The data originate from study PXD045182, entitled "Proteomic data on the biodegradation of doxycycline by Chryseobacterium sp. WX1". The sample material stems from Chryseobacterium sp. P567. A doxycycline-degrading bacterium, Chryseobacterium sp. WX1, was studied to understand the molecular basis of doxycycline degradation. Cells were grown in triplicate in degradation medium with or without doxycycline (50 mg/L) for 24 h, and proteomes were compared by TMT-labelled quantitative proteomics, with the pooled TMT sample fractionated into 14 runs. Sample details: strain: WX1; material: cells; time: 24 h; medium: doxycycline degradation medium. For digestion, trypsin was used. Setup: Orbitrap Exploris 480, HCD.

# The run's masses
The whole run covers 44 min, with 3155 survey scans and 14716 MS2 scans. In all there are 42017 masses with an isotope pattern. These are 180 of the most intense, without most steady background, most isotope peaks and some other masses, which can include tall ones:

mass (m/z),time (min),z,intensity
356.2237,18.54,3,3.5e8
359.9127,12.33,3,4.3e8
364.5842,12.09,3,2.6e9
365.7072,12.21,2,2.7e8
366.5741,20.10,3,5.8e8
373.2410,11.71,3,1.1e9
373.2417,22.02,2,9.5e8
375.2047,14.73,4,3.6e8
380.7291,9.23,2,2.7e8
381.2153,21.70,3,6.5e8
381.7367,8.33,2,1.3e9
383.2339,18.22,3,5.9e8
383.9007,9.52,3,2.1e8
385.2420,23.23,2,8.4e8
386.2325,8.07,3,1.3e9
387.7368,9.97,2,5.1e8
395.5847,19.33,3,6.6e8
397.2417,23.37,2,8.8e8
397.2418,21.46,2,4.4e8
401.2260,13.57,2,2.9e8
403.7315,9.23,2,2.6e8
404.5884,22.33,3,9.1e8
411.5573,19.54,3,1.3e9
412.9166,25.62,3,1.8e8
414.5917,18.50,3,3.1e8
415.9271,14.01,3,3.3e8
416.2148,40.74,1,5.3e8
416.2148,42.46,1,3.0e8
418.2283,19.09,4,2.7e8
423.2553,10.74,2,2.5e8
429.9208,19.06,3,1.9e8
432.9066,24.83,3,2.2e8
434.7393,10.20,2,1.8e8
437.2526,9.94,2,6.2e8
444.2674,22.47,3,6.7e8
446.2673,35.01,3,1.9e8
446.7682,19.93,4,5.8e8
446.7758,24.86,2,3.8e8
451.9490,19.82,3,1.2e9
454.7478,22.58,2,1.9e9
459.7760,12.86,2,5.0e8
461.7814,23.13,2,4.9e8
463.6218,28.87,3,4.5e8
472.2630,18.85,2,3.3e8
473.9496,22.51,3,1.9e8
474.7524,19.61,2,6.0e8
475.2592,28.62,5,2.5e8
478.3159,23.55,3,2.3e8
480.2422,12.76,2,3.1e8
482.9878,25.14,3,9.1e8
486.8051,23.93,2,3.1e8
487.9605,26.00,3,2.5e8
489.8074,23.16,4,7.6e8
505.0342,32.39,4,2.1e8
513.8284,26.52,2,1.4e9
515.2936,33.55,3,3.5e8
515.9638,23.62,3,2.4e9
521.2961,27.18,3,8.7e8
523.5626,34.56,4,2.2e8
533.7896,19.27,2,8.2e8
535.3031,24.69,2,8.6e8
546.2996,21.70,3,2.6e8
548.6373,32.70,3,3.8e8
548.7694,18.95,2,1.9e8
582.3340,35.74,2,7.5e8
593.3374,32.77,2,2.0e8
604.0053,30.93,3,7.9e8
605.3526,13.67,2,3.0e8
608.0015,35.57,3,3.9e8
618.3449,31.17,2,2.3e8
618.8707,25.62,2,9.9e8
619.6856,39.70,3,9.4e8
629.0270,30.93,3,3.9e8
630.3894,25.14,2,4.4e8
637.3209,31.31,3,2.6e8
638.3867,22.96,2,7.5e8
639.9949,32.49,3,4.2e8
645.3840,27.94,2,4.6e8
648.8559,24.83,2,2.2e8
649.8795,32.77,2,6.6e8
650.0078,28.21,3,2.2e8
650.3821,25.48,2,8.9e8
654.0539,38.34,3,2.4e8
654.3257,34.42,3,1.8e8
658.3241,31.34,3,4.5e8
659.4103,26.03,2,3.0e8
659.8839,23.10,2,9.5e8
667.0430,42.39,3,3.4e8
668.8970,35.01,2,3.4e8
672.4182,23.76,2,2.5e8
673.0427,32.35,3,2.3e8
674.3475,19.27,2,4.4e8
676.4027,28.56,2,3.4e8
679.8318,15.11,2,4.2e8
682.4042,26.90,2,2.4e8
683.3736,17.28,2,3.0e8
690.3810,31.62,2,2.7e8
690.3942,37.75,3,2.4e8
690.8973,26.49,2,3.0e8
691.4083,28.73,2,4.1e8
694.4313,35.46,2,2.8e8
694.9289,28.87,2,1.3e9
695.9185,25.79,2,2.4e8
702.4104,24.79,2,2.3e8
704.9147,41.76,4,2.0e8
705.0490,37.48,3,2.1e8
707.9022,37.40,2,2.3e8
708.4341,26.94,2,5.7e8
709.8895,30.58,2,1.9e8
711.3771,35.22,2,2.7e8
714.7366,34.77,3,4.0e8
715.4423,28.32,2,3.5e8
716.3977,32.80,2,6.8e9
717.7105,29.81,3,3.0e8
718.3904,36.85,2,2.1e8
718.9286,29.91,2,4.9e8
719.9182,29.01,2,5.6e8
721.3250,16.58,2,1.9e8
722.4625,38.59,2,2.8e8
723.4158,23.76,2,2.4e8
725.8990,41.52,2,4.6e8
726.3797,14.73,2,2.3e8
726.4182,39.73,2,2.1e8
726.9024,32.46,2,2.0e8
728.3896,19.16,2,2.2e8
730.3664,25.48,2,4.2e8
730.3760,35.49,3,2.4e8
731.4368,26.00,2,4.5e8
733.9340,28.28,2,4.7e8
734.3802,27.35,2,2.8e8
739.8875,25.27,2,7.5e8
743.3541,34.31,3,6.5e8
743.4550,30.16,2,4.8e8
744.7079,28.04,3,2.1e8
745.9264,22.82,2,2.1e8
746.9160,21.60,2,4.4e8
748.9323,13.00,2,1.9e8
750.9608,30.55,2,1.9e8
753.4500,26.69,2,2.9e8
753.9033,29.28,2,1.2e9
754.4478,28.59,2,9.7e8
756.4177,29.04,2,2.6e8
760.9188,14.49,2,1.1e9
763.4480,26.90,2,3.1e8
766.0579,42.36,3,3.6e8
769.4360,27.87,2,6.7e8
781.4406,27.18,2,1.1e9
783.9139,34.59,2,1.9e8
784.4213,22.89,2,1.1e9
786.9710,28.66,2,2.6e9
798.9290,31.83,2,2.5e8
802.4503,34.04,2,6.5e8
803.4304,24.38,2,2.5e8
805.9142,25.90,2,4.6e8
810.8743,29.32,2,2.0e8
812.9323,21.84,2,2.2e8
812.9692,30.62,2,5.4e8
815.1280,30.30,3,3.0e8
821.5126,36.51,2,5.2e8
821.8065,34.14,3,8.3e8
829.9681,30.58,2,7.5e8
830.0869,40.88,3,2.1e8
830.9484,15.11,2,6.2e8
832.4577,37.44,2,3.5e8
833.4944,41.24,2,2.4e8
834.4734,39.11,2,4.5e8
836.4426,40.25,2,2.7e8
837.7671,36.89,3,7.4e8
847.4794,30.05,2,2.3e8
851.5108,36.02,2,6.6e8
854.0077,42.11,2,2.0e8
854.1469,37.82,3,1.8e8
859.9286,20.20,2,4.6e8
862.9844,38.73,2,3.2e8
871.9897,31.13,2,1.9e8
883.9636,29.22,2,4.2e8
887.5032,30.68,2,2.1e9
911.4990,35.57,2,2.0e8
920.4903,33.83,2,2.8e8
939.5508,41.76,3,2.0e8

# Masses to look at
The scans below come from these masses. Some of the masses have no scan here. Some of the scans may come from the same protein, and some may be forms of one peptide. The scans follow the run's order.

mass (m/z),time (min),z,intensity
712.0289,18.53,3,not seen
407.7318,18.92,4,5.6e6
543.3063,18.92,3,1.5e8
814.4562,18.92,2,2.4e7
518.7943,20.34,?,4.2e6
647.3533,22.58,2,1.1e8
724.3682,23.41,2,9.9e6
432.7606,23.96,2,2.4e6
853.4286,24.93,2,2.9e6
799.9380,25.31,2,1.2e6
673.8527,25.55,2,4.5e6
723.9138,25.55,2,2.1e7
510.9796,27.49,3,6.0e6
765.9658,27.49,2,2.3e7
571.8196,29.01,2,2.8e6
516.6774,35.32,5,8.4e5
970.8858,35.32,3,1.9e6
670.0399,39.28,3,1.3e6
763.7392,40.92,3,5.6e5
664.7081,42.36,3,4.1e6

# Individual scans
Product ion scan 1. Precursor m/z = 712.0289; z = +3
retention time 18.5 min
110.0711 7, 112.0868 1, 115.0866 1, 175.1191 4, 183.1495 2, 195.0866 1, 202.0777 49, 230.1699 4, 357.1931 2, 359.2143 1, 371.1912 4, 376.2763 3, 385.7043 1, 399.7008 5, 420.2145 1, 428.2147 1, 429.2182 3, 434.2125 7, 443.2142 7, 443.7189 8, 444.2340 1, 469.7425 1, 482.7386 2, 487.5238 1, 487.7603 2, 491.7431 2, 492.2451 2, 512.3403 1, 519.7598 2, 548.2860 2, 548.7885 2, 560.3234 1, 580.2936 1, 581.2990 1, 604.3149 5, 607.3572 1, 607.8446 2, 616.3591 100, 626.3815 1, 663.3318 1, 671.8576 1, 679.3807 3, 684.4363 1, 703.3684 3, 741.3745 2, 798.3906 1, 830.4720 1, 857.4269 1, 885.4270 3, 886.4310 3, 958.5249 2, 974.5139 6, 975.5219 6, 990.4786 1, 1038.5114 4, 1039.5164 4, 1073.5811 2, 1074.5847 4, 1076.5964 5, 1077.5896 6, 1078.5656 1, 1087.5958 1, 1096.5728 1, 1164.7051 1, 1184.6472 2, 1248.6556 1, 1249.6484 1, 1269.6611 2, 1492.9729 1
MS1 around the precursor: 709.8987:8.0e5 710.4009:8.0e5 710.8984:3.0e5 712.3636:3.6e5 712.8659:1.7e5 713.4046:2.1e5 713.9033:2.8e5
Suggested sequence: (tmt)-ESTGHGSPLPTLM(ox)HGGPGR via the M+1 peak
Reliability: 0.95
Source protein: Phenylacetic acid degradation bifunctional protein PaaZ (paaZ, A0A411DSJ9, Chryseobacterium indologenes)
Labelled peaks:
* 175.1191 = y1
* 580.2936 = y6
* 1038.5114 = y10
* 519.7598 = y10++
* 1248.6556 = y12
* 359.2143 = b1
* 604.3149 = b4
* 741.3745 = b5
* 371.1912 = b5++
* 798.3906 = b6
* 399.7008 = b6++
* 885.4270 = b7
* 443.2142 = b7++
* 491.7431 = b8++
* 548.2860 = b9++
* 663.3318 = y7-CH4SO
* 974.5139 = y10-CH4SO
* 487.7603 = y10-CH4SO++
* 1087.5958 = y11-CH4SO
* 1184.6472 = y12-CH4SO
* 434.2125 = b7-H2O++
* 482.7386 = b8-H2O++
* 857.4269 = a7
* 110.0711 = imm H
* 112.0868 = imm R-NH3
* 230.1699 = intact tag
* 443.7189 = b7++ isotope
* 492.2451 = b8++ isotope
* 548.7885 = b9++ isotope
* 581.2990 = y6 isotope
* 886.4310 = b7 isotope
* 975.5219 = y10-CH4SO isotope
* 1039.5164 = y10 isotope
* 1249.6484 = y12 isotope

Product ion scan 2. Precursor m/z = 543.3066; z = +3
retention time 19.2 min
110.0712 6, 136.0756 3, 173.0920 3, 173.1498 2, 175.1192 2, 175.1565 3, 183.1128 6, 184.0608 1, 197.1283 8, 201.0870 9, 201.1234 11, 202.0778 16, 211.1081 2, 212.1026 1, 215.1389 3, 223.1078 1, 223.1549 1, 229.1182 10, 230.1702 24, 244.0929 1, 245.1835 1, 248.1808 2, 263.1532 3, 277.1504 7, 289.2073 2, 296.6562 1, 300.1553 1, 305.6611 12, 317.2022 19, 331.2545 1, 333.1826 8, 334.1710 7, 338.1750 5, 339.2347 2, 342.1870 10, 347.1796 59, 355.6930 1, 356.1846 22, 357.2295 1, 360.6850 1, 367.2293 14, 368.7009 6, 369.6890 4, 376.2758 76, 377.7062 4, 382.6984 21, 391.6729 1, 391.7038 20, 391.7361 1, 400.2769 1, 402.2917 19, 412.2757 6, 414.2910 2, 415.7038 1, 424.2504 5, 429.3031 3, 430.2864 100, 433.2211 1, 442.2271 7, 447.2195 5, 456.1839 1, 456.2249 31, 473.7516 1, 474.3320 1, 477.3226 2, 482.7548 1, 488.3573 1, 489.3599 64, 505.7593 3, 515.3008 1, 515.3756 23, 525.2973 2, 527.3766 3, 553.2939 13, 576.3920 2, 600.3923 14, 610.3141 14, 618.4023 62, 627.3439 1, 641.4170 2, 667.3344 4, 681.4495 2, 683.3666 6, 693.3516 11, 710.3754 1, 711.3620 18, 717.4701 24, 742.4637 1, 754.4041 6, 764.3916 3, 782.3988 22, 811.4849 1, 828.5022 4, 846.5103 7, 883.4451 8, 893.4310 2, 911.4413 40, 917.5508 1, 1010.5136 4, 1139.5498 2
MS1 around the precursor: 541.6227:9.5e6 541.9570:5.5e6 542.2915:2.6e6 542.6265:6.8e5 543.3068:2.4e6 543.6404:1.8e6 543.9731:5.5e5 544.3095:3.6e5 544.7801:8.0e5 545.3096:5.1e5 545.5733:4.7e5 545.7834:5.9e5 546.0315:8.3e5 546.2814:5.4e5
Suggested sequence: (tmt)-HGEGTAEVEIK(tmt)
Reliability: 0.99
Source protein: Peptidase T (pepT, A0A411DRV4, Chryseobacterium indologenes)
Labelled peaks:
* 376.2758 = y1
* 489.3599 = y2
* 245.1835 = y2++
* 618.4023 = y3
* 717.4701 = y4
* 846.5103 = y5
* 917.5508 = y6
* 367.2293 = b1
* 424.2504 = b2
* 553.2939 = b3
* 277.1504 = b3++
* 610.3141 = b4
* 305.6611 = b4++
* 711.3620 = b5
* 356.1846 = b5++
* 782.3988 = b6
* 391.7038 = b6++
* 911.4413 = b7
* 456.2249 = b7++
* 1010.5136 = b8
* 505.7593 = b8++
* 1139.5498 = b9
* 600.3923 = y3-H2O
* 828.5022 = y5-H2O
* 296.6562 = b4-H2O++
* 693.3516 = b5-H2O
* 347.1796 = b5-H2O++
* 764.3916 = b6-H2O
* 382.6984 = b6-H2O++
* 893.4310 = b7-H2O
* 447.2195 = b7-H2O++
* 339.2347 = a1
* 525.2973 = a3
* 683.3666 = a5
* 754.4041 = a6
* 883.4451 = a7
* 173.0920 = internal TA
* 201.0870 = internal AE
* 201.1234 = internal EV-CO
* 211.1081 = internal EV-H2O
* 229.1182 = internal EV
* 244.0929 = internal GEG
* 300.1553 = internal AEV
* 110.0712 = imm H
* 230.1702 = intact tag

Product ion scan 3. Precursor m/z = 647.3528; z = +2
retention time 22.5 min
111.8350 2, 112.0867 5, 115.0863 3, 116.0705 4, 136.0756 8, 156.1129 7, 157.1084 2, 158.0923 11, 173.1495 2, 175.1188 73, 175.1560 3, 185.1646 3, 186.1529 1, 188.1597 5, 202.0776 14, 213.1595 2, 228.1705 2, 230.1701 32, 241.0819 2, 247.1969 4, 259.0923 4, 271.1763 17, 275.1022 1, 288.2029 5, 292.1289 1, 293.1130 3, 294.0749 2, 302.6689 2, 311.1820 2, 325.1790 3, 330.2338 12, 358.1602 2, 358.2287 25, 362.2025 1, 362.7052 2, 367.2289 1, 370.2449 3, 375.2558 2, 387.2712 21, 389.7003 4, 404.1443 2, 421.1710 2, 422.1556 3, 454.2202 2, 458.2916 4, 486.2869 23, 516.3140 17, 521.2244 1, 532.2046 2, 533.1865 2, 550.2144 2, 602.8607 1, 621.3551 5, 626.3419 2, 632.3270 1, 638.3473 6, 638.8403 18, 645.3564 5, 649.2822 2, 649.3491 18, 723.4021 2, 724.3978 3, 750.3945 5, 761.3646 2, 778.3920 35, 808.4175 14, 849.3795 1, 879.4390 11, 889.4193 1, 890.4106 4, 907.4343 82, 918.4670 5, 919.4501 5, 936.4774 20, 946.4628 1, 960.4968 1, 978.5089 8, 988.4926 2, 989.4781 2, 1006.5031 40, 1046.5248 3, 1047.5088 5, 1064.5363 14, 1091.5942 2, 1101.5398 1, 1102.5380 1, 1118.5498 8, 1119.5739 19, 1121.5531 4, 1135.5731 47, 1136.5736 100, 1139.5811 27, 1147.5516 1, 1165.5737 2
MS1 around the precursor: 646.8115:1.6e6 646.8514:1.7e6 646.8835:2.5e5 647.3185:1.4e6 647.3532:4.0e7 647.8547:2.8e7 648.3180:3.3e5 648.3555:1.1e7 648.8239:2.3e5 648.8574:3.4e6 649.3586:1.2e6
Suggested sequence: (tmt)-QQYEEVLR
Reliability: 0.99
Source protein: Phenylacetic acid degradation bifunctional protein PaaZ (paaZ, A0A411DSJ9, Chryseobacterium indologenes)
Labelled peaks:
* 175.1188 = y1
* 288.2029 = y2
* 387.2712 = y3
* 516.3140 = y4
* 645.3564 = y5
* 808.4175 = y6
* 936.4774 = y7
* 358.2287 = b1
* 486.2869 = b2
* 649.3491 = b3
* 778.3920 = b4
* 907.4343 = b5
* 1006.5031 = b6
* 157.1084 = y1-H2O
* 158.0923 = y1-NH3
* 271.1763 = y2-NH3
* 370.2449 = y3-NH3
* 918.4670 = y7-H2O
* 919.4501 = y7-NH3
* 632.3270 = b3-NH3
* 761.3646 = b4-NH3
* 889.4193 = b5-H2O
* 890.4106 = b5-NH3
* 988.4926 = b6-H2O
* 989.4781 = b6-NH3
* 330.2338 = a1
* 458.2916 = a2
* 621.3551 = a3
* 750.3945 = a4
* 879.4390 = a5
* 978.5089 = a6
* 638.3473 = precursor-H2O++
* 638.8403 = precursor-NH3++
* 185.1646 = internal VL-CO
* 213.1595 = internal VL
* 241.0819 = internal EE-H2O
* 259.0923 = internal EE
* 275.1022 = internal YE-H2O
* 292.1289 = internal QY
* 293.1130 = internal YE
* 358.1602 = internal EEV
* 404.1443 = internal YEE-H2O
* 421.1710 = internal QYE
* 422.1556 = internal YEE
* 521.2244 = internal YEEV
* 550.2144 = internal QYEE
* 112.0867 = imm R-NH3
* 136.0756 = imm Y
* 230.1701 = intact tag

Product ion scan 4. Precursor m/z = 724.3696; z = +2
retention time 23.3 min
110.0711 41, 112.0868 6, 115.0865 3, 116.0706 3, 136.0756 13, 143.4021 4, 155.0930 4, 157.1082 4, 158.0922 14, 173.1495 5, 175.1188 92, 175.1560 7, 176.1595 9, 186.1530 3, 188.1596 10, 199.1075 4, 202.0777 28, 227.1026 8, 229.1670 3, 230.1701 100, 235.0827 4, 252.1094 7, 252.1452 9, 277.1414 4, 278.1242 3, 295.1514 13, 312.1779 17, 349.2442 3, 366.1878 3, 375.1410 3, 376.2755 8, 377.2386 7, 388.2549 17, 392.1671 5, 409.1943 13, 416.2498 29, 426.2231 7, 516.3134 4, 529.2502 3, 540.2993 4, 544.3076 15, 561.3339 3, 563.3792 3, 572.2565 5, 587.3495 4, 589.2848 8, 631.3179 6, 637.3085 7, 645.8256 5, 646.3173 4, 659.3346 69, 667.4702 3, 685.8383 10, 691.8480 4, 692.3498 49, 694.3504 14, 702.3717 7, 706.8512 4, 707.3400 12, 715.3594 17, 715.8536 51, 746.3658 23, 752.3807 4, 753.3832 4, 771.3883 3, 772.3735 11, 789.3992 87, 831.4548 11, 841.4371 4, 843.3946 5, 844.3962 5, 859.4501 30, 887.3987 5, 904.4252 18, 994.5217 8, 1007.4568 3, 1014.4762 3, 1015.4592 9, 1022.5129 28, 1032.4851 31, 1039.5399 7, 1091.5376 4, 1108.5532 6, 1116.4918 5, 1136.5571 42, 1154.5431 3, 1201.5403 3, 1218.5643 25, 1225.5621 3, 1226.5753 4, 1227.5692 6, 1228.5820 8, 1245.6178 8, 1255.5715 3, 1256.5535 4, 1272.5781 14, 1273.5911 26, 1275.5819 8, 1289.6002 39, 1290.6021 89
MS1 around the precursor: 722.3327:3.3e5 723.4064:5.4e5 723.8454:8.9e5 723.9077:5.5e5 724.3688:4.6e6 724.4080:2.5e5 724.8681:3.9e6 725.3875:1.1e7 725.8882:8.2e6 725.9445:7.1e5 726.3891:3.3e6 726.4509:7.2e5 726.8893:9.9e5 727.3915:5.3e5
Suggested sequence: (tmt)-WQDSLYNHR
Reliability: 0.99
Source protein: Phenylacetic acid degradation bifunctional protein PaaZ (paaZ, A0A411DSJ9, Chryseobacterium indologenes)
Labelled peaks:
* 175.1188 = y1
* 312.1779 = y2
* 426.2231 = y3
* 589.2848 = y4
* 702.3717 = y5
* 789.3992 = y6
* 904.4252 = y7
* 1032.4851 = y8
* 416.2498 = b1
* 544.3076 = b2
* 659.3346 = b3
* 746.3658 = b4
* 859.4501 = b5
* 1022.5129 = b6
* 1136.5571 = b7
* 637.3085 = b8++
* 157.1082 = y1-H2O
* 158.0922 = y1-NH3
* 409.1943 = y3-NH3
* 572.2565 = y4-NH3
* 771.3883 = y6-H2O
* 772.3735 = y6-NH3
* 887.3987 = y7-NH3
* 1014.4762 = y8-H2O
* 1015.4592 = y8-NH3
* 841.4371 = b5-H2O
* 388.2549 = a1
* 516.3134 = a2
* 831.4548 = a5
* 994.5217 = a6
* 715.3594 = precursor-H2O++
* 715.8536 = precursor-NH3++
* 252.1094 = internal NH
* 110.0711 = imm H
* 112.0868 = imm R-NH3
* 136.0756 = imm Y
* 230.1701 = intact tag

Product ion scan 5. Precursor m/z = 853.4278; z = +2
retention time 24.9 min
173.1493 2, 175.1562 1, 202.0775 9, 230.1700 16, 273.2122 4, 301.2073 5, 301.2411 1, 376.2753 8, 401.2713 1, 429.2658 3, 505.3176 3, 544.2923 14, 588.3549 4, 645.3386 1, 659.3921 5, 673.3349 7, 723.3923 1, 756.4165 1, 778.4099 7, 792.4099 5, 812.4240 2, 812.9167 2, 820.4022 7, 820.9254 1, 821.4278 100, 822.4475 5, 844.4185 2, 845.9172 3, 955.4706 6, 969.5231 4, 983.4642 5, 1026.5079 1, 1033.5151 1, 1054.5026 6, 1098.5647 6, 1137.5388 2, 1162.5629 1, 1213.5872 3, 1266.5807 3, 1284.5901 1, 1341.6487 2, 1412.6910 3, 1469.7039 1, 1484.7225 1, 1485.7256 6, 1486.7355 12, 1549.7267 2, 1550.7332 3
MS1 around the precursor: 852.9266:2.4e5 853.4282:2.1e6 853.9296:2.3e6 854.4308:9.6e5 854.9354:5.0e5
Suggested sequence: (tmt)-AQDEFYAM(ox)EK(tmt)
Reliability: 0.99
Source protein: Amino acid adenylation domain-containing protein (EU348_18460, A0A411DRQ5, Chryseobacterium indologenes)
Labelled peaks:
* 376.2753 = y1
* 505.3176 = y2
* 723.3923 = y4
* 1033.5151 = y6
* 1162.5629 = y7
* 301.2073 = b1
* 429.2658 = b2
* 544.2923 = b3
* 673.3349 = b4
* 820.4022 = b5
* 983.4642 = b6
* 1054.5026 = b7
* 588.3549 = y3-CH4SO
* 659.3921 = y4-CH4SO
* 969.5231 = y6-CH4SO
* 1098.5647 = y7-CH4SO
* 1213.5872 = y8-CH4SO
* 1341.6487 = y9-CH4SO
* 1137.5388 = b8-CH4SO
* 1266.5807 = b9-CH4SO
* 273.2122 = a1
* 401.2713 = a2
* 645.3386 = a4
* 792.4099 = a5
* 955.4706 = a6
* 1026.5079 = a7
* 821.4278 = precursor-CH4SO++
* 844.4185 = precursor-H2O++
* 230.1700 = intact tag

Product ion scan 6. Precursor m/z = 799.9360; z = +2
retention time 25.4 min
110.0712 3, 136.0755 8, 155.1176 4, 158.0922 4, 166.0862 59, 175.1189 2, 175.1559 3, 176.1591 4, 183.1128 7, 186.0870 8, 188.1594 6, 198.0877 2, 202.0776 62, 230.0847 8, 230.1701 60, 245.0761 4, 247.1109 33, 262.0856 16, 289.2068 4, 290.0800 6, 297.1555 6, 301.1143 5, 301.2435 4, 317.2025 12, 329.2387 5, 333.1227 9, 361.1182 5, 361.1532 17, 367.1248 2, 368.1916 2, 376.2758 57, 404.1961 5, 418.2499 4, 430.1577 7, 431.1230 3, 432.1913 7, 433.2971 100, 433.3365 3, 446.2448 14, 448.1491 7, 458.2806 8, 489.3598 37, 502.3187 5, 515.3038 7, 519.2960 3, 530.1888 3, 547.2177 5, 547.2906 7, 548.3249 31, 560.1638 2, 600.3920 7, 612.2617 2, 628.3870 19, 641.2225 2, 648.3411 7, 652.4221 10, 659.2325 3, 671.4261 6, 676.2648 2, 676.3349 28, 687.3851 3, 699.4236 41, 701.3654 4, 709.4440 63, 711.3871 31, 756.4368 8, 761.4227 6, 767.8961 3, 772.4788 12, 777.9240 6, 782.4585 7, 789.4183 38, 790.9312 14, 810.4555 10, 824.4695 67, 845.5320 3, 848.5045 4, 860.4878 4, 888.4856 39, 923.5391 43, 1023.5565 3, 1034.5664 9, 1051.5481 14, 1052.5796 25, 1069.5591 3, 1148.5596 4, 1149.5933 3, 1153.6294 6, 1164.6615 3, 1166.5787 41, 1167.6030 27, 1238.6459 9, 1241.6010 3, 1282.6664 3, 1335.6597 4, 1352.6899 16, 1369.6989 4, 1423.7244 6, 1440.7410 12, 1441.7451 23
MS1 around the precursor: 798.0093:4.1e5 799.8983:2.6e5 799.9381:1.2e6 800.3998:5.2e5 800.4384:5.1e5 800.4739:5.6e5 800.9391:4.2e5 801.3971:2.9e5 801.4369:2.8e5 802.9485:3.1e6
Suggested sequence: (tmt)-SETELVYDGK(tmt)
Reliability: 0.99
Source protein: Phenylacetic acid degradation bifunctional protein PaaZ (paaZ, A0A411DSJ9, Chryseobacterium indologenes)
Labelled peaks:
* 376.2758 = y1
* 433.2971 = y2
* 548.3249 = y3
* 711.3871 = y4
* 810.4555 = y5
* 923.5391 = y6
* 1052.5796 = y7
* 1153.6294 = y8
* 1282.6664 = y9
* 317.2025 = b1
* 446.2448 = b2
* 547.2906 = b3
* 676.3349 = b4
* 789.4183 = b5
* 888.4856 = b6
* 1051.5481 = b7
* 1166.5787 = b8
* 1034.5664 = y7-H2O
* 1148.5596 = b8-H2O
* 289.2068 = a1
* 418.2499 = a2
* 519.2960 = a3
* 648.3411 = a4
* 761.4227 = a5
* 860.4878 = a6
* 1023.5565 = a7
* 790.9312 = precursor-H2O++
* 136.0755 = imm Y
* 230.1701 = intact tag

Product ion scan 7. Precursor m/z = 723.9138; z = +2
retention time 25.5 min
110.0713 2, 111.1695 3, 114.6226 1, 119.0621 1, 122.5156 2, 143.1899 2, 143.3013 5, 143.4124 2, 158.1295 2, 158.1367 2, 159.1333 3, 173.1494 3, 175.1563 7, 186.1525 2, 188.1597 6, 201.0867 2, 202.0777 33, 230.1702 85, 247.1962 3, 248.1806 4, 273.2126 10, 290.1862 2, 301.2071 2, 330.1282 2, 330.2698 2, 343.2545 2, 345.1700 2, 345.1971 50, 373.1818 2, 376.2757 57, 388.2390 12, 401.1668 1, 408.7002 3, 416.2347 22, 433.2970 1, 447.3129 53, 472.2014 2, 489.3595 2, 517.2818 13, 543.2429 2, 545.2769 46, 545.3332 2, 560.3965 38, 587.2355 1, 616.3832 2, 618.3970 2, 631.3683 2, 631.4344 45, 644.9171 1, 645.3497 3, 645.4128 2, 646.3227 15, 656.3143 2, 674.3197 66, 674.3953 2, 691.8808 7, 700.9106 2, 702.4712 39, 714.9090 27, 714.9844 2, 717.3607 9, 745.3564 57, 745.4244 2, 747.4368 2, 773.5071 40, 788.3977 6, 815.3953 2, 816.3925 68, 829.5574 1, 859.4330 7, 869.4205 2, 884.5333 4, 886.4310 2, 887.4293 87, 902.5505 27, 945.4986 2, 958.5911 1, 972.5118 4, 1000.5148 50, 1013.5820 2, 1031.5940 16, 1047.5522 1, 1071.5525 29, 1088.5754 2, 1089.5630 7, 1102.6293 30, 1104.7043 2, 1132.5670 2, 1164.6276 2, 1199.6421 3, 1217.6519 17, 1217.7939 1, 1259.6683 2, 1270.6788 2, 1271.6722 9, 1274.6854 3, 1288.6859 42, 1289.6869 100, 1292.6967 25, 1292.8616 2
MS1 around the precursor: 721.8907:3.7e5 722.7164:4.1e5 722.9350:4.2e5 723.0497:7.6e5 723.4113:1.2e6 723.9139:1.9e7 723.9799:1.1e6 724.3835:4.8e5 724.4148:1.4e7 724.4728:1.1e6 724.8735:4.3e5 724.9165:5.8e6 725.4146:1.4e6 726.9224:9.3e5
Suggested sequence: (tmt)-DAEEAAALAK(tmt)
Reliability: 0.99
Source protein: Phenylacetic acid degradation bifunctional protein PaaZ (paaZ, A0A411DSJ9, Chryseobacterium indologenes)
Labelled peaks:
* 376.2757 = y1
* 447.3129 = y2
* 560.3965 = y3
* 631.4344 = y4
* 702.4712 = y5
* 773.5071 = y6
* 902.5505 = y7
* 1031.5940 = y8
* 1102.6293 = y9
* 345.1971 = b1
* 416.2347 = b2
* 545.2769 = b3
* 674.3197 = b4
* 745.3564 = b5
* 816.3925 = b6
* 887.4293 = b7
* 1000.5148 = b8
* 1071.5525 = b9
* 884.5333 = y7-H2O
* 1013.5820 = y8-H2O
* 656.3143 = b4-H2O
* 869.4205 = b7-H2O
* 388.2390 = a2
* 517.2818 = a3
* 646.3227 = a4
* 717.3607 = a5
* 788.3977 = a6
* 859.4330 = a7
* 714.9090 = precursor-H2O++
* 201.0867 = internal AE
* 330.1282 = internal AEE
* 401.1668 = internal AEEA
* 230.1702 = intact tag

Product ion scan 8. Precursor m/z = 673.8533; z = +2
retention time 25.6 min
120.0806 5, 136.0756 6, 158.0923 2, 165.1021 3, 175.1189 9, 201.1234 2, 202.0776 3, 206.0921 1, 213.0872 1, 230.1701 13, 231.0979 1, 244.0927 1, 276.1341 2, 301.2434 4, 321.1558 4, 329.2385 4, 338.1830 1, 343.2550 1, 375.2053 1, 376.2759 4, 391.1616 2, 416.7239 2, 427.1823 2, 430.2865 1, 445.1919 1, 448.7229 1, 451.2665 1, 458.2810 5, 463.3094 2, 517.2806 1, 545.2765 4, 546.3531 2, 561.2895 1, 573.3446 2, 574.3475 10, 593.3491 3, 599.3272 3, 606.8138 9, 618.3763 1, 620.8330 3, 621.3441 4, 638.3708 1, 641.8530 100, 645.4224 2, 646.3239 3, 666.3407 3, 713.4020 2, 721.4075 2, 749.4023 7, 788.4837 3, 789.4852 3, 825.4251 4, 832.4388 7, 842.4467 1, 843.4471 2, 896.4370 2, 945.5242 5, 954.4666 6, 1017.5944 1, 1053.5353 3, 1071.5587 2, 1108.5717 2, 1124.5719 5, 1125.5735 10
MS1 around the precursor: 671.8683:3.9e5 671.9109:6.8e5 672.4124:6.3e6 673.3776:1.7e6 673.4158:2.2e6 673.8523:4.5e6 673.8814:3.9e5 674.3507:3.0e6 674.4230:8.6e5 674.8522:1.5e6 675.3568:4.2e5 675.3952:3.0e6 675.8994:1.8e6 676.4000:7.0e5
Suggested sequence: (tmt)-VEYQM(ox)LYR
Reliability: 0.95
Source protein: Quinol:cytochrome C oxidoreductase (EG352_15710, A0A1Z3W6J5, Chryseobacterium indologenes)
Labelled peaks:
* 175.1189 = y1
* 338.1830 = y2
* 451.2665 = y3
* 329.2385 = b1
* 458.2810 = b2
* 621.3441 = b3
* 749.4023 = b4
* 896.4370 = b5
* 158.0923 = y1-NH3
* 321.1558 = y2-NH3
* 825.4251 = y6-CH4SO
* 954.4666 = y7-CH4SO
* 832.4388 = b5-CH4SO
* 945.5242 = b6-CH4SO
* 301.2434 = a1
* 430.2865 = a2
* 593.3491 = a3
* 721.4075 = a4
* 641.8530 = precursor-CH4SO++
* 136.0756 = imm Y
* 230.1701 = intact tag

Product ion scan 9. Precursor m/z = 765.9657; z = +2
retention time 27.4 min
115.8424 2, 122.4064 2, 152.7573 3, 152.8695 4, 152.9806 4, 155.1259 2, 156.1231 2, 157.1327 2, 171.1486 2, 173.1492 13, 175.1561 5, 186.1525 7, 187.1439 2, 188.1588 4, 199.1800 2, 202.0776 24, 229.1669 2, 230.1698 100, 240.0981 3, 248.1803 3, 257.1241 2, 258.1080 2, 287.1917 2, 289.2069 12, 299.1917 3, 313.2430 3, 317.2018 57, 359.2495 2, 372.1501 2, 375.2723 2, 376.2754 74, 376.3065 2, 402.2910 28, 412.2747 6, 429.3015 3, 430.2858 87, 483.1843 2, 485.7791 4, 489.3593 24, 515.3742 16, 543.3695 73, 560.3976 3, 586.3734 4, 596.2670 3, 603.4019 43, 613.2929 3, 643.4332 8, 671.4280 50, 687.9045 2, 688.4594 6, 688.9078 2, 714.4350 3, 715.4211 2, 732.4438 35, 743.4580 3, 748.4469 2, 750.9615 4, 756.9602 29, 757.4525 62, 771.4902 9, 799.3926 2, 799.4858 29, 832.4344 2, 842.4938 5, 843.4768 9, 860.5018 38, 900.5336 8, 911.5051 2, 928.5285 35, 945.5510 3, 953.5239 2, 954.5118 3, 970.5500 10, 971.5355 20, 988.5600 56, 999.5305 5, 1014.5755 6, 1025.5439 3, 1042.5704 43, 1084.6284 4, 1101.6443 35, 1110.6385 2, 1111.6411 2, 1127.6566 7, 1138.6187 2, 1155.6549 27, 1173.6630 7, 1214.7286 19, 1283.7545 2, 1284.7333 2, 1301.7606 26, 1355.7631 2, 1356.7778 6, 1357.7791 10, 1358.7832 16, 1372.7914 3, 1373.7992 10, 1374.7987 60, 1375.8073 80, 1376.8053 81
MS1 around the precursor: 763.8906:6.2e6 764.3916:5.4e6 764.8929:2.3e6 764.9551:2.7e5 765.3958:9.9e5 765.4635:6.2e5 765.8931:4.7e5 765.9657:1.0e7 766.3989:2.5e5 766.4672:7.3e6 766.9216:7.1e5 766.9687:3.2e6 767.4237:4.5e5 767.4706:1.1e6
Suggested sequence: (tmt)-SLIQQENIK(tmt)
Reliability: 0.99
Source protein: Amino acid adenylation domain-containing protein (EU348_18460, A0A411DRQ5, Chryseobacterium indologenes)
Labelled peaks:
* 376.2754 = y1
* 489.3593 = y2
* 603.4019 = y3
* 732.4438 = y4
* 860.5018 = y5
* 988.5600 = y6
* 1101.6443 = y7
* 1214.7286 = y8
* 317.2018 = b1
* 430.2858 = b2
* 543.3695 = b3
* 671.4280 = b4
* 799.4858 = b5
* 928.5285 = b6
* 1042.5704 = b7
* 1155.6549 = b8
* 359.2495 = y1-NH3
* 586.3734 = y3-NH3
* 714.4350 = y4-H2O
* 715.4211 = y4-NH3
* 842.4938 = y5-H2O
* 843.4768 = y5-NH3
* 970.5500 = y6-H2O
* 971.5355 = y6-NH3
* 485.7791 = y6-H2O++
* 412.2747 = b2-H2O
* 911.5051 = b6-NH3
* 1025.5439 = b7-NH3
* 1138.6187 = b8-NH3
* 289.2069 = a1
* 402.2910 = a2
* 515.3742 = a3
* 643.4332 = a4
* 771.4902 = a5
* 900.5336 = a6
* 1014.5755 = a7
* 1127.6566 = a8
* 756.9602 = precursor-H2O++
* 757.4525 = precursor-NH3++
* 240.0981 = internal QE-H2O
* 257.1241 = internal QQ
* 258.1080 = internal QE
* 372.1501 = internal QEN
* 230.1698 = intact tag

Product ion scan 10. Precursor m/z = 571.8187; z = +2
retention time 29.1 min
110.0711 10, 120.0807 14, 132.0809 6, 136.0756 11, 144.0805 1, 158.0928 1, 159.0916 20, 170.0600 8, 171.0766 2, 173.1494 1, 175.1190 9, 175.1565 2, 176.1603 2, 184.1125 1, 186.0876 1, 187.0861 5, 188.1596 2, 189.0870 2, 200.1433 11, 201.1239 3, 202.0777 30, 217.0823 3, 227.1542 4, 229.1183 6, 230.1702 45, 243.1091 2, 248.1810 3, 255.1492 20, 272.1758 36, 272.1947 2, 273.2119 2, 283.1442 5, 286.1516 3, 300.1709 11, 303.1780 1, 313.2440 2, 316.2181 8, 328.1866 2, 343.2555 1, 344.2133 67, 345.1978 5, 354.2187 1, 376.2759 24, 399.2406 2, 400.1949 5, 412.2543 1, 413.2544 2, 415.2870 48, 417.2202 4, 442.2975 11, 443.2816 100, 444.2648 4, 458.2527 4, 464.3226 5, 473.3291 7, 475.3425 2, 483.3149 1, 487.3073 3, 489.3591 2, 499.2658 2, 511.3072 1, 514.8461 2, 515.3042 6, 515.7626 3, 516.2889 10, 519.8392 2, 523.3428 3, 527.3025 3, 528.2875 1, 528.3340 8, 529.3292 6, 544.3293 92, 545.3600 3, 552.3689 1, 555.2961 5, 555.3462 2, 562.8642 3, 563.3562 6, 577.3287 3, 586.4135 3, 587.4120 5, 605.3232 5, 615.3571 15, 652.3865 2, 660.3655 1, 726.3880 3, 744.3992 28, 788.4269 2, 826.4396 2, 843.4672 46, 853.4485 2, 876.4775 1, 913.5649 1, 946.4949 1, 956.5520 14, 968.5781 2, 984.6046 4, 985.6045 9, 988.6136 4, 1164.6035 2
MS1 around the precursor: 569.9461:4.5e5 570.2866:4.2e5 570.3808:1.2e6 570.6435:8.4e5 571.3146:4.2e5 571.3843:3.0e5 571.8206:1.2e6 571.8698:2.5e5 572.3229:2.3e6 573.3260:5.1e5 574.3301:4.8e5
Suggested sequence: WLVEVVNQR
Reliability: 0.99
Source protein: Phenylacetic acid degradation bifunctional protein PaaZ (paaZ, A0A411DSJ9, Chryseobacterium indologenes)
Labelled peaks:
* 175.1190 = y1
* 303.1780 = y2
* 417.2202 = y3
* 516.2889 = y4
* 615.3571 = y5
* 744.3992 = y6
* 843.4672 = y7
* 956.5520 = y8
* 300.1709 = b2
* 399.2406 = b3
* 158.0928 = y1-NH3
* 286.1516 = y2-NH3
* 400.1949 = y3-NH3
* 499.2658 = y4-NH3
* 726.3880 = y6-H2O
* 826.4396 = y7-NH3
* 272.1758 = a2
* 328.1866 = internal VEV
* 159.0916 = imm W

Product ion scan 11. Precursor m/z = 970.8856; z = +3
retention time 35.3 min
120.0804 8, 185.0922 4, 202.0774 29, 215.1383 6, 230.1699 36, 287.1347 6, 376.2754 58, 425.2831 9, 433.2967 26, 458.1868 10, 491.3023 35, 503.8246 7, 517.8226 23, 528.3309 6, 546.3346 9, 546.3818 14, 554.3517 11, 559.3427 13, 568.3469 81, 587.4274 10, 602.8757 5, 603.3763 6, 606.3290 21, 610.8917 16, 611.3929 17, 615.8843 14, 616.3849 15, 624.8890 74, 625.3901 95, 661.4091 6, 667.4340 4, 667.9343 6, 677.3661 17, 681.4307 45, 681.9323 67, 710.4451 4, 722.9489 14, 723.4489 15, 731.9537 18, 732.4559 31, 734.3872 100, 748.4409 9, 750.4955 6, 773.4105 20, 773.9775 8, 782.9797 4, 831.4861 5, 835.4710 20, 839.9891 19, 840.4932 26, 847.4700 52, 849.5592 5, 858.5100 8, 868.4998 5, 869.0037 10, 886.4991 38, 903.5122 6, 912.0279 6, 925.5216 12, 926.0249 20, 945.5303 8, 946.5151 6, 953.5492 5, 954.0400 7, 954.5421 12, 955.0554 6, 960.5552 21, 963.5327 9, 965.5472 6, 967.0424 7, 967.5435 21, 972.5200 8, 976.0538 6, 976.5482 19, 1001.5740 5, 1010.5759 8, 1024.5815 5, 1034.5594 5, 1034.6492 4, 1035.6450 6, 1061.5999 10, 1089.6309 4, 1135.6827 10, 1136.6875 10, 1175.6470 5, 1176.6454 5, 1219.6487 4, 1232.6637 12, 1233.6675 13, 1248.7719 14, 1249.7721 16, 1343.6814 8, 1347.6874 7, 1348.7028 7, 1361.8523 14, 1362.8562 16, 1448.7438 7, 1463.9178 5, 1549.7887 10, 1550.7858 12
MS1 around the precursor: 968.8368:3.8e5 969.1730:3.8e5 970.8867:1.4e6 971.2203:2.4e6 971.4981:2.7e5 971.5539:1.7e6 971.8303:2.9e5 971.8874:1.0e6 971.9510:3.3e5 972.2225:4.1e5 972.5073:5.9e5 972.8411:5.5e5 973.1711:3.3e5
Suggested sequence: (tmt)-K(tmt)YVGQTLITTDGNTLLGADDK(tmt)
Reliability: 0.99
Source protein: Peptidase T (pepT, A0A411DRV4, Chryseobacterium indologenes)
Labelled peaks:
* 376.2754 = y1
* 491.3023 = y2
* 606.3290 = y3
* 677.3661 = y4
* 734.3872 = y5
* 847.4700 = y6
* 960.5552 = y7
* 1061.5999 = y8
* 1175.6470 = y9
* 1232.6637 = y10
* 1347.6874 = y11
* 1448.7438 = y12
* 1549.7887 = y13
* 587.4274 = b1
* 750.4955 = b2
* 849.5592 = b3
* 425.2831 = b3++
* 517.8226 = b5++
* 1135.6827 = b6
* 568.3469 = b6++
* 1248.7719 = b7
* 624.8890 = b7++
* 1361.8523 = b8
* 681.4307 = b8++
* 731.9537 = b9++
* 839.9891 = b11++
* 868.4998 = b12++
* 925.5216 = b13++
* 976.0538 = b14++
* 559.3427 = b6-H2O++
* 615.8843 = b7-H2O++
* 722.9489 = b9-H2O++
* 831.4861 = b11-NH3++
* 967.0424 = b14-H2O++
* 967.5435 = b14-NH3++
* 215.1383 = internal TL
* 287.1347 = internal GQT
* 230.1699 = intact tag
* 616.3849 = b7-H2O++ isotope
* 625.3901 = b7++ isotope
* 681.9323 = b8++ isotope
* 723.4489 = b9-H2O++ isotope
* 732.4559 = b9++ isotope
* 840.4932 = b11++ isotope
* 869.0037 = b12++ isotope
* 926.0249 = b13++ isotope
* 1136.6875 = b6 isotope
* 1176.6454 = y9 isotope
* 1233.6675 = y10 isotope
* 1249.7721 = b7 isotope
* 1362.8562 = b8 isotope
* 1550.7858 = y13 isotope

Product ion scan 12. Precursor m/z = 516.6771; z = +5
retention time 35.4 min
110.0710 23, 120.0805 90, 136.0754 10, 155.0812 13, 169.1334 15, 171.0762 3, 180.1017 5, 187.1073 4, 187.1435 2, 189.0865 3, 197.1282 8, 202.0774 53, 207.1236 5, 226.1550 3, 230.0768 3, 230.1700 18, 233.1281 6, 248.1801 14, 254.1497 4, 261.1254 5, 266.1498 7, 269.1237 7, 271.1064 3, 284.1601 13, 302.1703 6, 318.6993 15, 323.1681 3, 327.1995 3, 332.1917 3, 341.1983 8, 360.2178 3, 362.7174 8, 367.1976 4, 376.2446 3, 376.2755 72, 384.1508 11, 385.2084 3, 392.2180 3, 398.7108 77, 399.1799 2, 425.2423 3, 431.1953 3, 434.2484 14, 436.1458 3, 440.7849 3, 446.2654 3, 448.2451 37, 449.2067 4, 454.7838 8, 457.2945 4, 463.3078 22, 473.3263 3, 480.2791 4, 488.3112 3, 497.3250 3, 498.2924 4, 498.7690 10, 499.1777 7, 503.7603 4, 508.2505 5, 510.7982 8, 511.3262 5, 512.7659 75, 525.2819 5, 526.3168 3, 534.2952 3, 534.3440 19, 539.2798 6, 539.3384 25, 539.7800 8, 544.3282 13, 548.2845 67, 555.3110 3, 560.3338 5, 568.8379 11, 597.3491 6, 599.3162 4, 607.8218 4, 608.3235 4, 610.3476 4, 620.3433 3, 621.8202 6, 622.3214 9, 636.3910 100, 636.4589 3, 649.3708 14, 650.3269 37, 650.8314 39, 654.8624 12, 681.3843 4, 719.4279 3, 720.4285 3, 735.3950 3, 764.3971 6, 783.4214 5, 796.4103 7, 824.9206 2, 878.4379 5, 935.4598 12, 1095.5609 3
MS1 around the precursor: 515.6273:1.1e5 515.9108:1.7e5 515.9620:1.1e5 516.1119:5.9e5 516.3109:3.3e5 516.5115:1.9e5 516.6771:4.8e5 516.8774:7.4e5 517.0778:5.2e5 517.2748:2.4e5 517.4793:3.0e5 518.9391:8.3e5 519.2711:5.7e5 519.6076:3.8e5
Suggested sequence: (tmt)-NISHDVEAFGPVSTLM(ox)PYK(tmt)
Reliability: 0.99
Source protein: Phenylacetic acid degradation bifunctional protein PaaZ (paaZ, A0A411DSJ9, Chryseobacterium indologenes)
Labelled peaks:
* 376.2755 = y1
* 539.3384 = y2
* 636.3910 = y3
* 318.6993 = y3++
* 783.4214 = y4
* 392.2180 = y4++
* 457.2945 = b2
* 544.3282 = b3
* 681.3843 = b4
* 341.1983 = b4++
* 796.4103 = b5
* 398.7108 = b5++
* 448.2451 = b6++
* 512.7659 = b7++
* 1095.5609 = b8
* 548.2845 = b8++
* 621.8202 = b9++
* 650.3269 = b10++
* 719.4279 = y4-CH4SO
* 360.2178 = y4-CH4SO++
* 526.3168 = b3-H2O
* 332.1917 = b4-H2O++
* 503.7603 = b7-H2O++
* 539.2798 = b8-H2O++
* 155.0812 = internal GP
* 169.1334 = internal PV-CO
* 171.0762 = internal ST-H2O
* 187.1073 = internal VS
* 189.0865 = internal ST
* 197.1282 = internal PV
* 254.1497 = internal GPV
* 261.1254 = internal LM(ox)
* 266.1498 = internal PVS-H2O
* 284.1601 = internal PVS
* 302.1703 = internal STL
* 385.2084 = internal PVST
* 449.2067 = internal STLM(ox)
* 498.2924 = internal PVSTL
* 110.0710 = imm H
* 120.0805 = imm F
* 136.0754 = imm Y
* 230.1700 = intact tag
* 539.7800 = b8-H2O++ isotope
* 622.3214 = b9++ isotope
* 650.8314 = b10++ isotope

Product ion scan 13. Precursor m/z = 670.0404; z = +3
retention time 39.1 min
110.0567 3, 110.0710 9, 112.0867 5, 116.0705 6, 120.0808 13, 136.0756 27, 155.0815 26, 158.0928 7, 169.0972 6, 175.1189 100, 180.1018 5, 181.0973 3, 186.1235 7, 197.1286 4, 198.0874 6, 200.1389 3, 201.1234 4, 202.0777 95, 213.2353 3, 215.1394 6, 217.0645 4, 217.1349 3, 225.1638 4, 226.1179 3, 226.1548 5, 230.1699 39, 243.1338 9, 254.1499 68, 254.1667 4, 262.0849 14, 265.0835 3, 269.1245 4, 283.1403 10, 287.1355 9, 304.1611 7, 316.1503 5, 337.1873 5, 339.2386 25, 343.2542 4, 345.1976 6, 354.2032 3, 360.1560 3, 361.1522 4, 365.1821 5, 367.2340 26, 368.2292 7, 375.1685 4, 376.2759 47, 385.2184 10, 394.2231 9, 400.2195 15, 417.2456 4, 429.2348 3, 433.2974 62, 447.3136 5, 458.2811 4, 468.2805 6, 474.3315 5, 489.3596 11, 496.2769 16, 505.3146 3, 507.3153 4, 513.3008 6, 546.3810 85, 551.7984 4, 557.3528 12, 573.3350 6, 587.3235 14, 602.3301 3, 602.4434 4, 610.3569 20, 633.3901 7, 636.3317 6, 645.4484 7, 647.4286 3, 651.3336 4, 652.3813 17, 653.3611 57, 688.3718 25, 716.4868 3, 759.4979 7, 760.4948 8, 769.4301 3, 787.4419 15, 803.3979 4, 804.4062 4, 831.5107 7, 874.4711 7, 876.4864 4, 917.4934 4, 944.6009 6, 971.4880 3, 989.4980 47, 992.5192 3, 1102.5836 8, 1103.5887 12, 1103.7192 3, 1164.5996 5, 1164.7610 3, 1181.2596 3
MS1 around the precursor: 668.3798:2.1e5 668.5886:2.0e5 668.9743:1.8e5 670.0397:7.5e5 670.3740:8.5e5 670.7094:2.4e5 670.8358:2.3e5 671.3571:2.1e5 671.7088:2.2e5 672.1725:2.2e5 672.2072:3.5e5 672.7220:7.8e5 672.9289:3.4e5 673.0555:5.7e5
Suggested sequence: (tmt)-DIETVSDLM(ox)NVIGK(tmt)
Reliability: 0.99
Source protein: Acyl carrier protein (EU348_17390, A0A411DR65, Chryseobacterium indologenes)
Labelled peaks:
* 376.2759 = y1
* 433.2974 = y2
* 546.3810 = y3
* 645.4484 = y4
* 759.4979 = y5
* 345.1976 = b1
* 458.2811 = b2
* 587.3235 = b3
* 688.3718 = b4
* 787.4419 = b5
* 874.4711 = b6
* 989.4980 = b7
* 1102.5836 = b8
* 602.3301 = y9-H2O++
* 769.4301 = b5-H2O
* 971.4880 = b7-H2O
* 316.1503 = internal SDL
* 361.1522 = internal M(ox)NV
* 375.1685 = internal LM(ox)N
* 230.1699 = intact tag

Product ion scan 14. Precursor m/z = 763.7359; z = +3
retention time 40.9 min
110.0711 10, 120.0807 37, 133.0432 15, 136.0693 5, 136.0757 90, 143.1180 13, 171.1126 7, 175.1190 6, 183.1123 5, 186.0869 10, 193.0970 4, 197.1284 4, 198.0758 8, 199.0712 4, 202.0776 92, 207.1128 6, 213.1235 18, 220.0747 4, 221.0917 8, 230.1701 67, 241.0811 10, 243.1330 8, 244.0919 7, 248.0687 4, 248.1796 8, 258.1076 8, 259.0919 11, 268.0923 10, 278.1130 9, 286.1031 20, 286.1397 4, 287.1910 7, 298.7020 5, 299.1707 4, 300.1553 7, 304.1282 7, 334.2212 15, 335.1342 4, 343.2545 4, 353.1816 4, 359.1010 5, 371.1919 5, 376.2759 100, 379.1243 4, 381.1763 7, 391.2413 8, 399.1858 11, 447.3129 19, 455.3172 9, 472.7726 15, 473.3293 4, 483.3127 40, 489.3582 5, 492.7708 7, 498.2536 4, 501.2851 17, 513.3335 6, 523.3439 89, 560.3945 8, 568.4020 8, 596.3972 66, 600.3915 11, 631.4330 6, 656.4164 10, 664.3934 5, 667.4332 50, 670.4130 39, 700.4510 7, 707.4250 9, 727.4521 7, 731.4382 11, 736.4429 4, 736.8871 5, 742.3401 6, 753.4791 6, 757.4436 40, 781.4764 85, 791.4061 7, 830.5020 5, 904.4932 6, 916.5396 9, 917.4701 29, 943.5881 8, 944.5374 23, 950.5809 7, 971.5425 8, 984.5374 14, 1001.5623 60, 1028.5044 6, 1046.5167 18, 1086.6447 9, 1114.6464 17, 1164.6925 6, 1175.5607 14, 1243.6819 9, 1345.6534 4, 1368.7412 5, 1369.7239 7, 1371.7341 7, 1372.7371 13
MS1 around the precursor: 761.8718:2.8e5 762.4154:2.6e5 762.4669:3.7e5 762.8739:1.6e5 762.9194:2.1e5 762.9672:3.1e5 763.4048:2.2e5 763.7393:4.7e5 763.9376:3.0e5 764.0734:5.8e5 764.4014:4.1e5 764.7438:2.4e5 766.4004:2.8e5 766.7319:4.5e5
Suggested sequence: (tmt)-GPVIANYGLEEC(cam)SFFK(tmt)
Reliability: 0.99
Source protein: a variant or close relative of Phenylacetic acid degradation bifunctional protein PaaZ (paaZ, A0A411DSJ9, Chryseobacterium indologenes)
Labelled peaks:
* 376.2759 = y1
* 523.3439 = y2
* 670.4130 = y3
* 757.4436 = y4
* 917.4701 = y5
* 1046.5167 = y6
* 1175.5607 = y7
* 1345.6534 = y9
* 287.1910 = b1
* 483.3127 = b3
* 596.3972 = b4
* 667.4332 = b5
* 781.4764 = b6
* 944.5374 = b7
* 1001.5623 = b8
* 1114.6464 = b9
* 1243.6819 = b10
* 1372.7371 = b11
* 1028.5044 = y6-H2O
* 984.5374 = b8-NH3
* 455.3172 = a3
* 568.4020 = a4
* 753.4791 = a6
* 916.5396 = a7
* 1086.6447 = a9
* 143.1180 = internal GL-CO
* 171.1126 = internal GL
* 186.0869 = internal AN
* 193.0970 = internal YG-CO
* 197.1284 = internal PV
* 220.0747 = internal C(cam)S-CO
* 221.0917 = internal YG
* 241.0811 = internal EE-H2O
* 243.1330 = internal LE
* 248.0687 = internal C(cam)S
* 259.0919 = internal EE
* 278.1130 = internal NY
* 299.1707 = internal IAN
* 300.1553 = internal GLE
* 335.1342 = internal NYG
* 120.0807 = imm F
* 133.0432 = imm C(cam)
* 136.0757 = imm Y
* 230.1701 = intact tag

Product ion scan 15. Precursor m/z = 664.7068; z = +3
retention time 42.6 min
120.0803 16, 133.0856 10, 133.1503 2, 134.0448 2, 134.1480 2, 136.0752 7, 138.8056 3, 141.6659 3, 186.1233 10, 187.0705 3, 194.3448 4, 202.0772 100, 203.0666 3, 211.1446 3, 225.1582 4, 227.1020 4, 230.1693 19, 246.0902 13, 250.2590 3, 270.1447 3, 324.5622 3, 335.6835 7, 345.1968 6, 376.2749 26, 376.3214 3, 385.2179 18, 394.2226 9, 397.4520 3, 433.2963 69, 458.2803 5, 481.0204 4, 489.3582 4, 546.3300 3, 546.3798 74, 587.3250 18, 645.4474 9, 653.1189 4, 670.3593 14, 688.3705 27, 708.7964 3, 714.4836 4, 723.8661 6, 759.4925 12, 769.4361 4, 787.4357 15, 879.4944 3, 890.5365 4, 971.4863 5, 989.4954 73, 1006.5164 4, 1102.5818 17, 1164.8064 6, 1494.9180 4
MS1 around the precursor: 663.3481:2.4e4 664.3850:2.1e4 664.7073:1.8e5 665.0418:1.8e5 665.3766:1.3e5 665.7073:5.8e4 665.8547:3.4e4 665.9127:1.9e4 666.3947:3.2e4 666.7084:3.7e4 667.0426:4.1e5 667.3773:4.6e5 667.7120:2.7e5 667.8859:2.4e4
Relative to scan 13, this peptide measures about 16.00 Da lighter. The peaks in common include that scan's b5, b7, b8, y1, y2, y3, y4 and y5.
Suggested sequence: (tmt)-DIETVSDLMNVIGK(tmt)
Reliability: 0.99
Source protein: Acyl carrier protein (EU348_17390, A0A411DR65, Chryseobacterium indologenes)
Labelled peaks:
* 376.2749 = y1
* 433.2963 = y2
* 546.3798 = y3
* 645.4474 = y4
* 759.4925 = y5
* 890.5365 = y6
* 345.1968 = b1
* 458.2803 = b2
* 587.3250 = b3
* 688.3705 = b4
* 787.4357 = b5
* 989.4954 = b7
* 1102.5818 = b8
* 670.3593 = b4-H2O
* 971.4863 = b7-H2O
* 203.0666 = internal SD
* 246.0902 = internal MN
* 230.1693 = intact tag

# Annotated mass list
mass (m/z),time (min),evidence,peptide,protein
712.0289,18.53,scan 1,(tmt)-ESTGHGSPLPTLM(ox)HGGPGR via the M+1 peak,paaZ
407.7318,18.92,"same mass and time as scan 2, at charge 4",(tmt)-HGEGTAEVEIK(tmt),pepT
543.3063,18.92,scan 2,(tmt)-HGEGTAEVEIK(tmt),pepT
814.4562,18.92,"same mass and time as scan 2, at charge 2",(tmt)-HGEGTAEVEIK(tmt),pepT
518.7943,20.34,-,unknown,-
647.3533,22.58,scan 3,(tmt)-QQYEEVLR,paaZ
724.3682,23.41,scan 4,(tmt)-WQDSLYNHR,paaZ
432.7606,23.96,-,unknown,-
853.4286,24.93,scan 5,(tmt)-AQDEFYAM(ox)EK(tmt),Amino acid adenylation domain-containing protein (A0A411DRQ5)
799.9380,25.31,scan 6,(tmt)-SETELVYDGK(tmt),paaZ
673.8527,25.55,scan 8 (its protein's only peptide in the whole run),(tmt)-VEYQM(ox)LYR,Quinol:cytochrome C oxidoreductase (A0A1Z3W6J5) (rests on one peptide)
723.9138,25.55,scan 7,(tmt)-DAEEAAALAK(tmt),paaZ
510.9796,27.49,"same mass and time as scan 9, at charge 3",(tmt)-SLIQQENIK(tmt),Amino acid adenylation domain-containing protein (A0A411DRQ5)
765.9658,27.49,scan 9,(tmt)-SLIQQENIK(tmt),Amino acid adenylation domain-containing protein (A0A411DRQ5)
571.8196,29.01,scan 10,WLVEVVNQR,paaZ
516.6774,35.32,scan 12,(tmt)-NISHDVEAFGPVSTLM(ox)PYK(tmt),paaZ
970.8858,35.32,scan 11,(tmt)-K(tmt)YVGQTLITTDGNTLLGADDK(tmt),pepT
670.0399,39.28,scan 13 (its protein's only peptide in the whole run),(tmt)-DIETVSDLM(ox)NVIGK(tmt),Acyl carrier protein (A0A411DR65) (rests on one peptide)
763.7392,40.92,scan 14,(tmt)-GPVIANYGLEEC(cam)SFFK(tmt),a variant or close relative of paaZ
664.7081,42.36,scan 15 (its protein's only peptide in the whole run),(tmt)-DIETVSDLMNVIGK(tmt),Acyl carrier protein (A0A411DR65) (rests on one peptide)

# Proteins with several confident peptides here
- Scans 1, 3, 4, 6, 7, 10, 12 and 14: 8 peptides of Phenylacetic acid degradation bifunctional protein PaaZ (paaZ, A0A411DSJ9, Chryseobacterium indologenes) or of its close relatives.
- Scans 2 and 11: 2 peptides of Peptidase T (pepT, A0A411DRV4, Chryseobacterium indologenes). These scans cover residues 134-154 and 318-328 of its 415 residues.
- Scans 5 and 9: 2 peptides of Amino acid adenylation domain-containing protein (EU348_18460, A0A411DRQ5, Chryseobacterium indologenes). These scans cover residues 453-461 and 697-706 of its 1035 residues.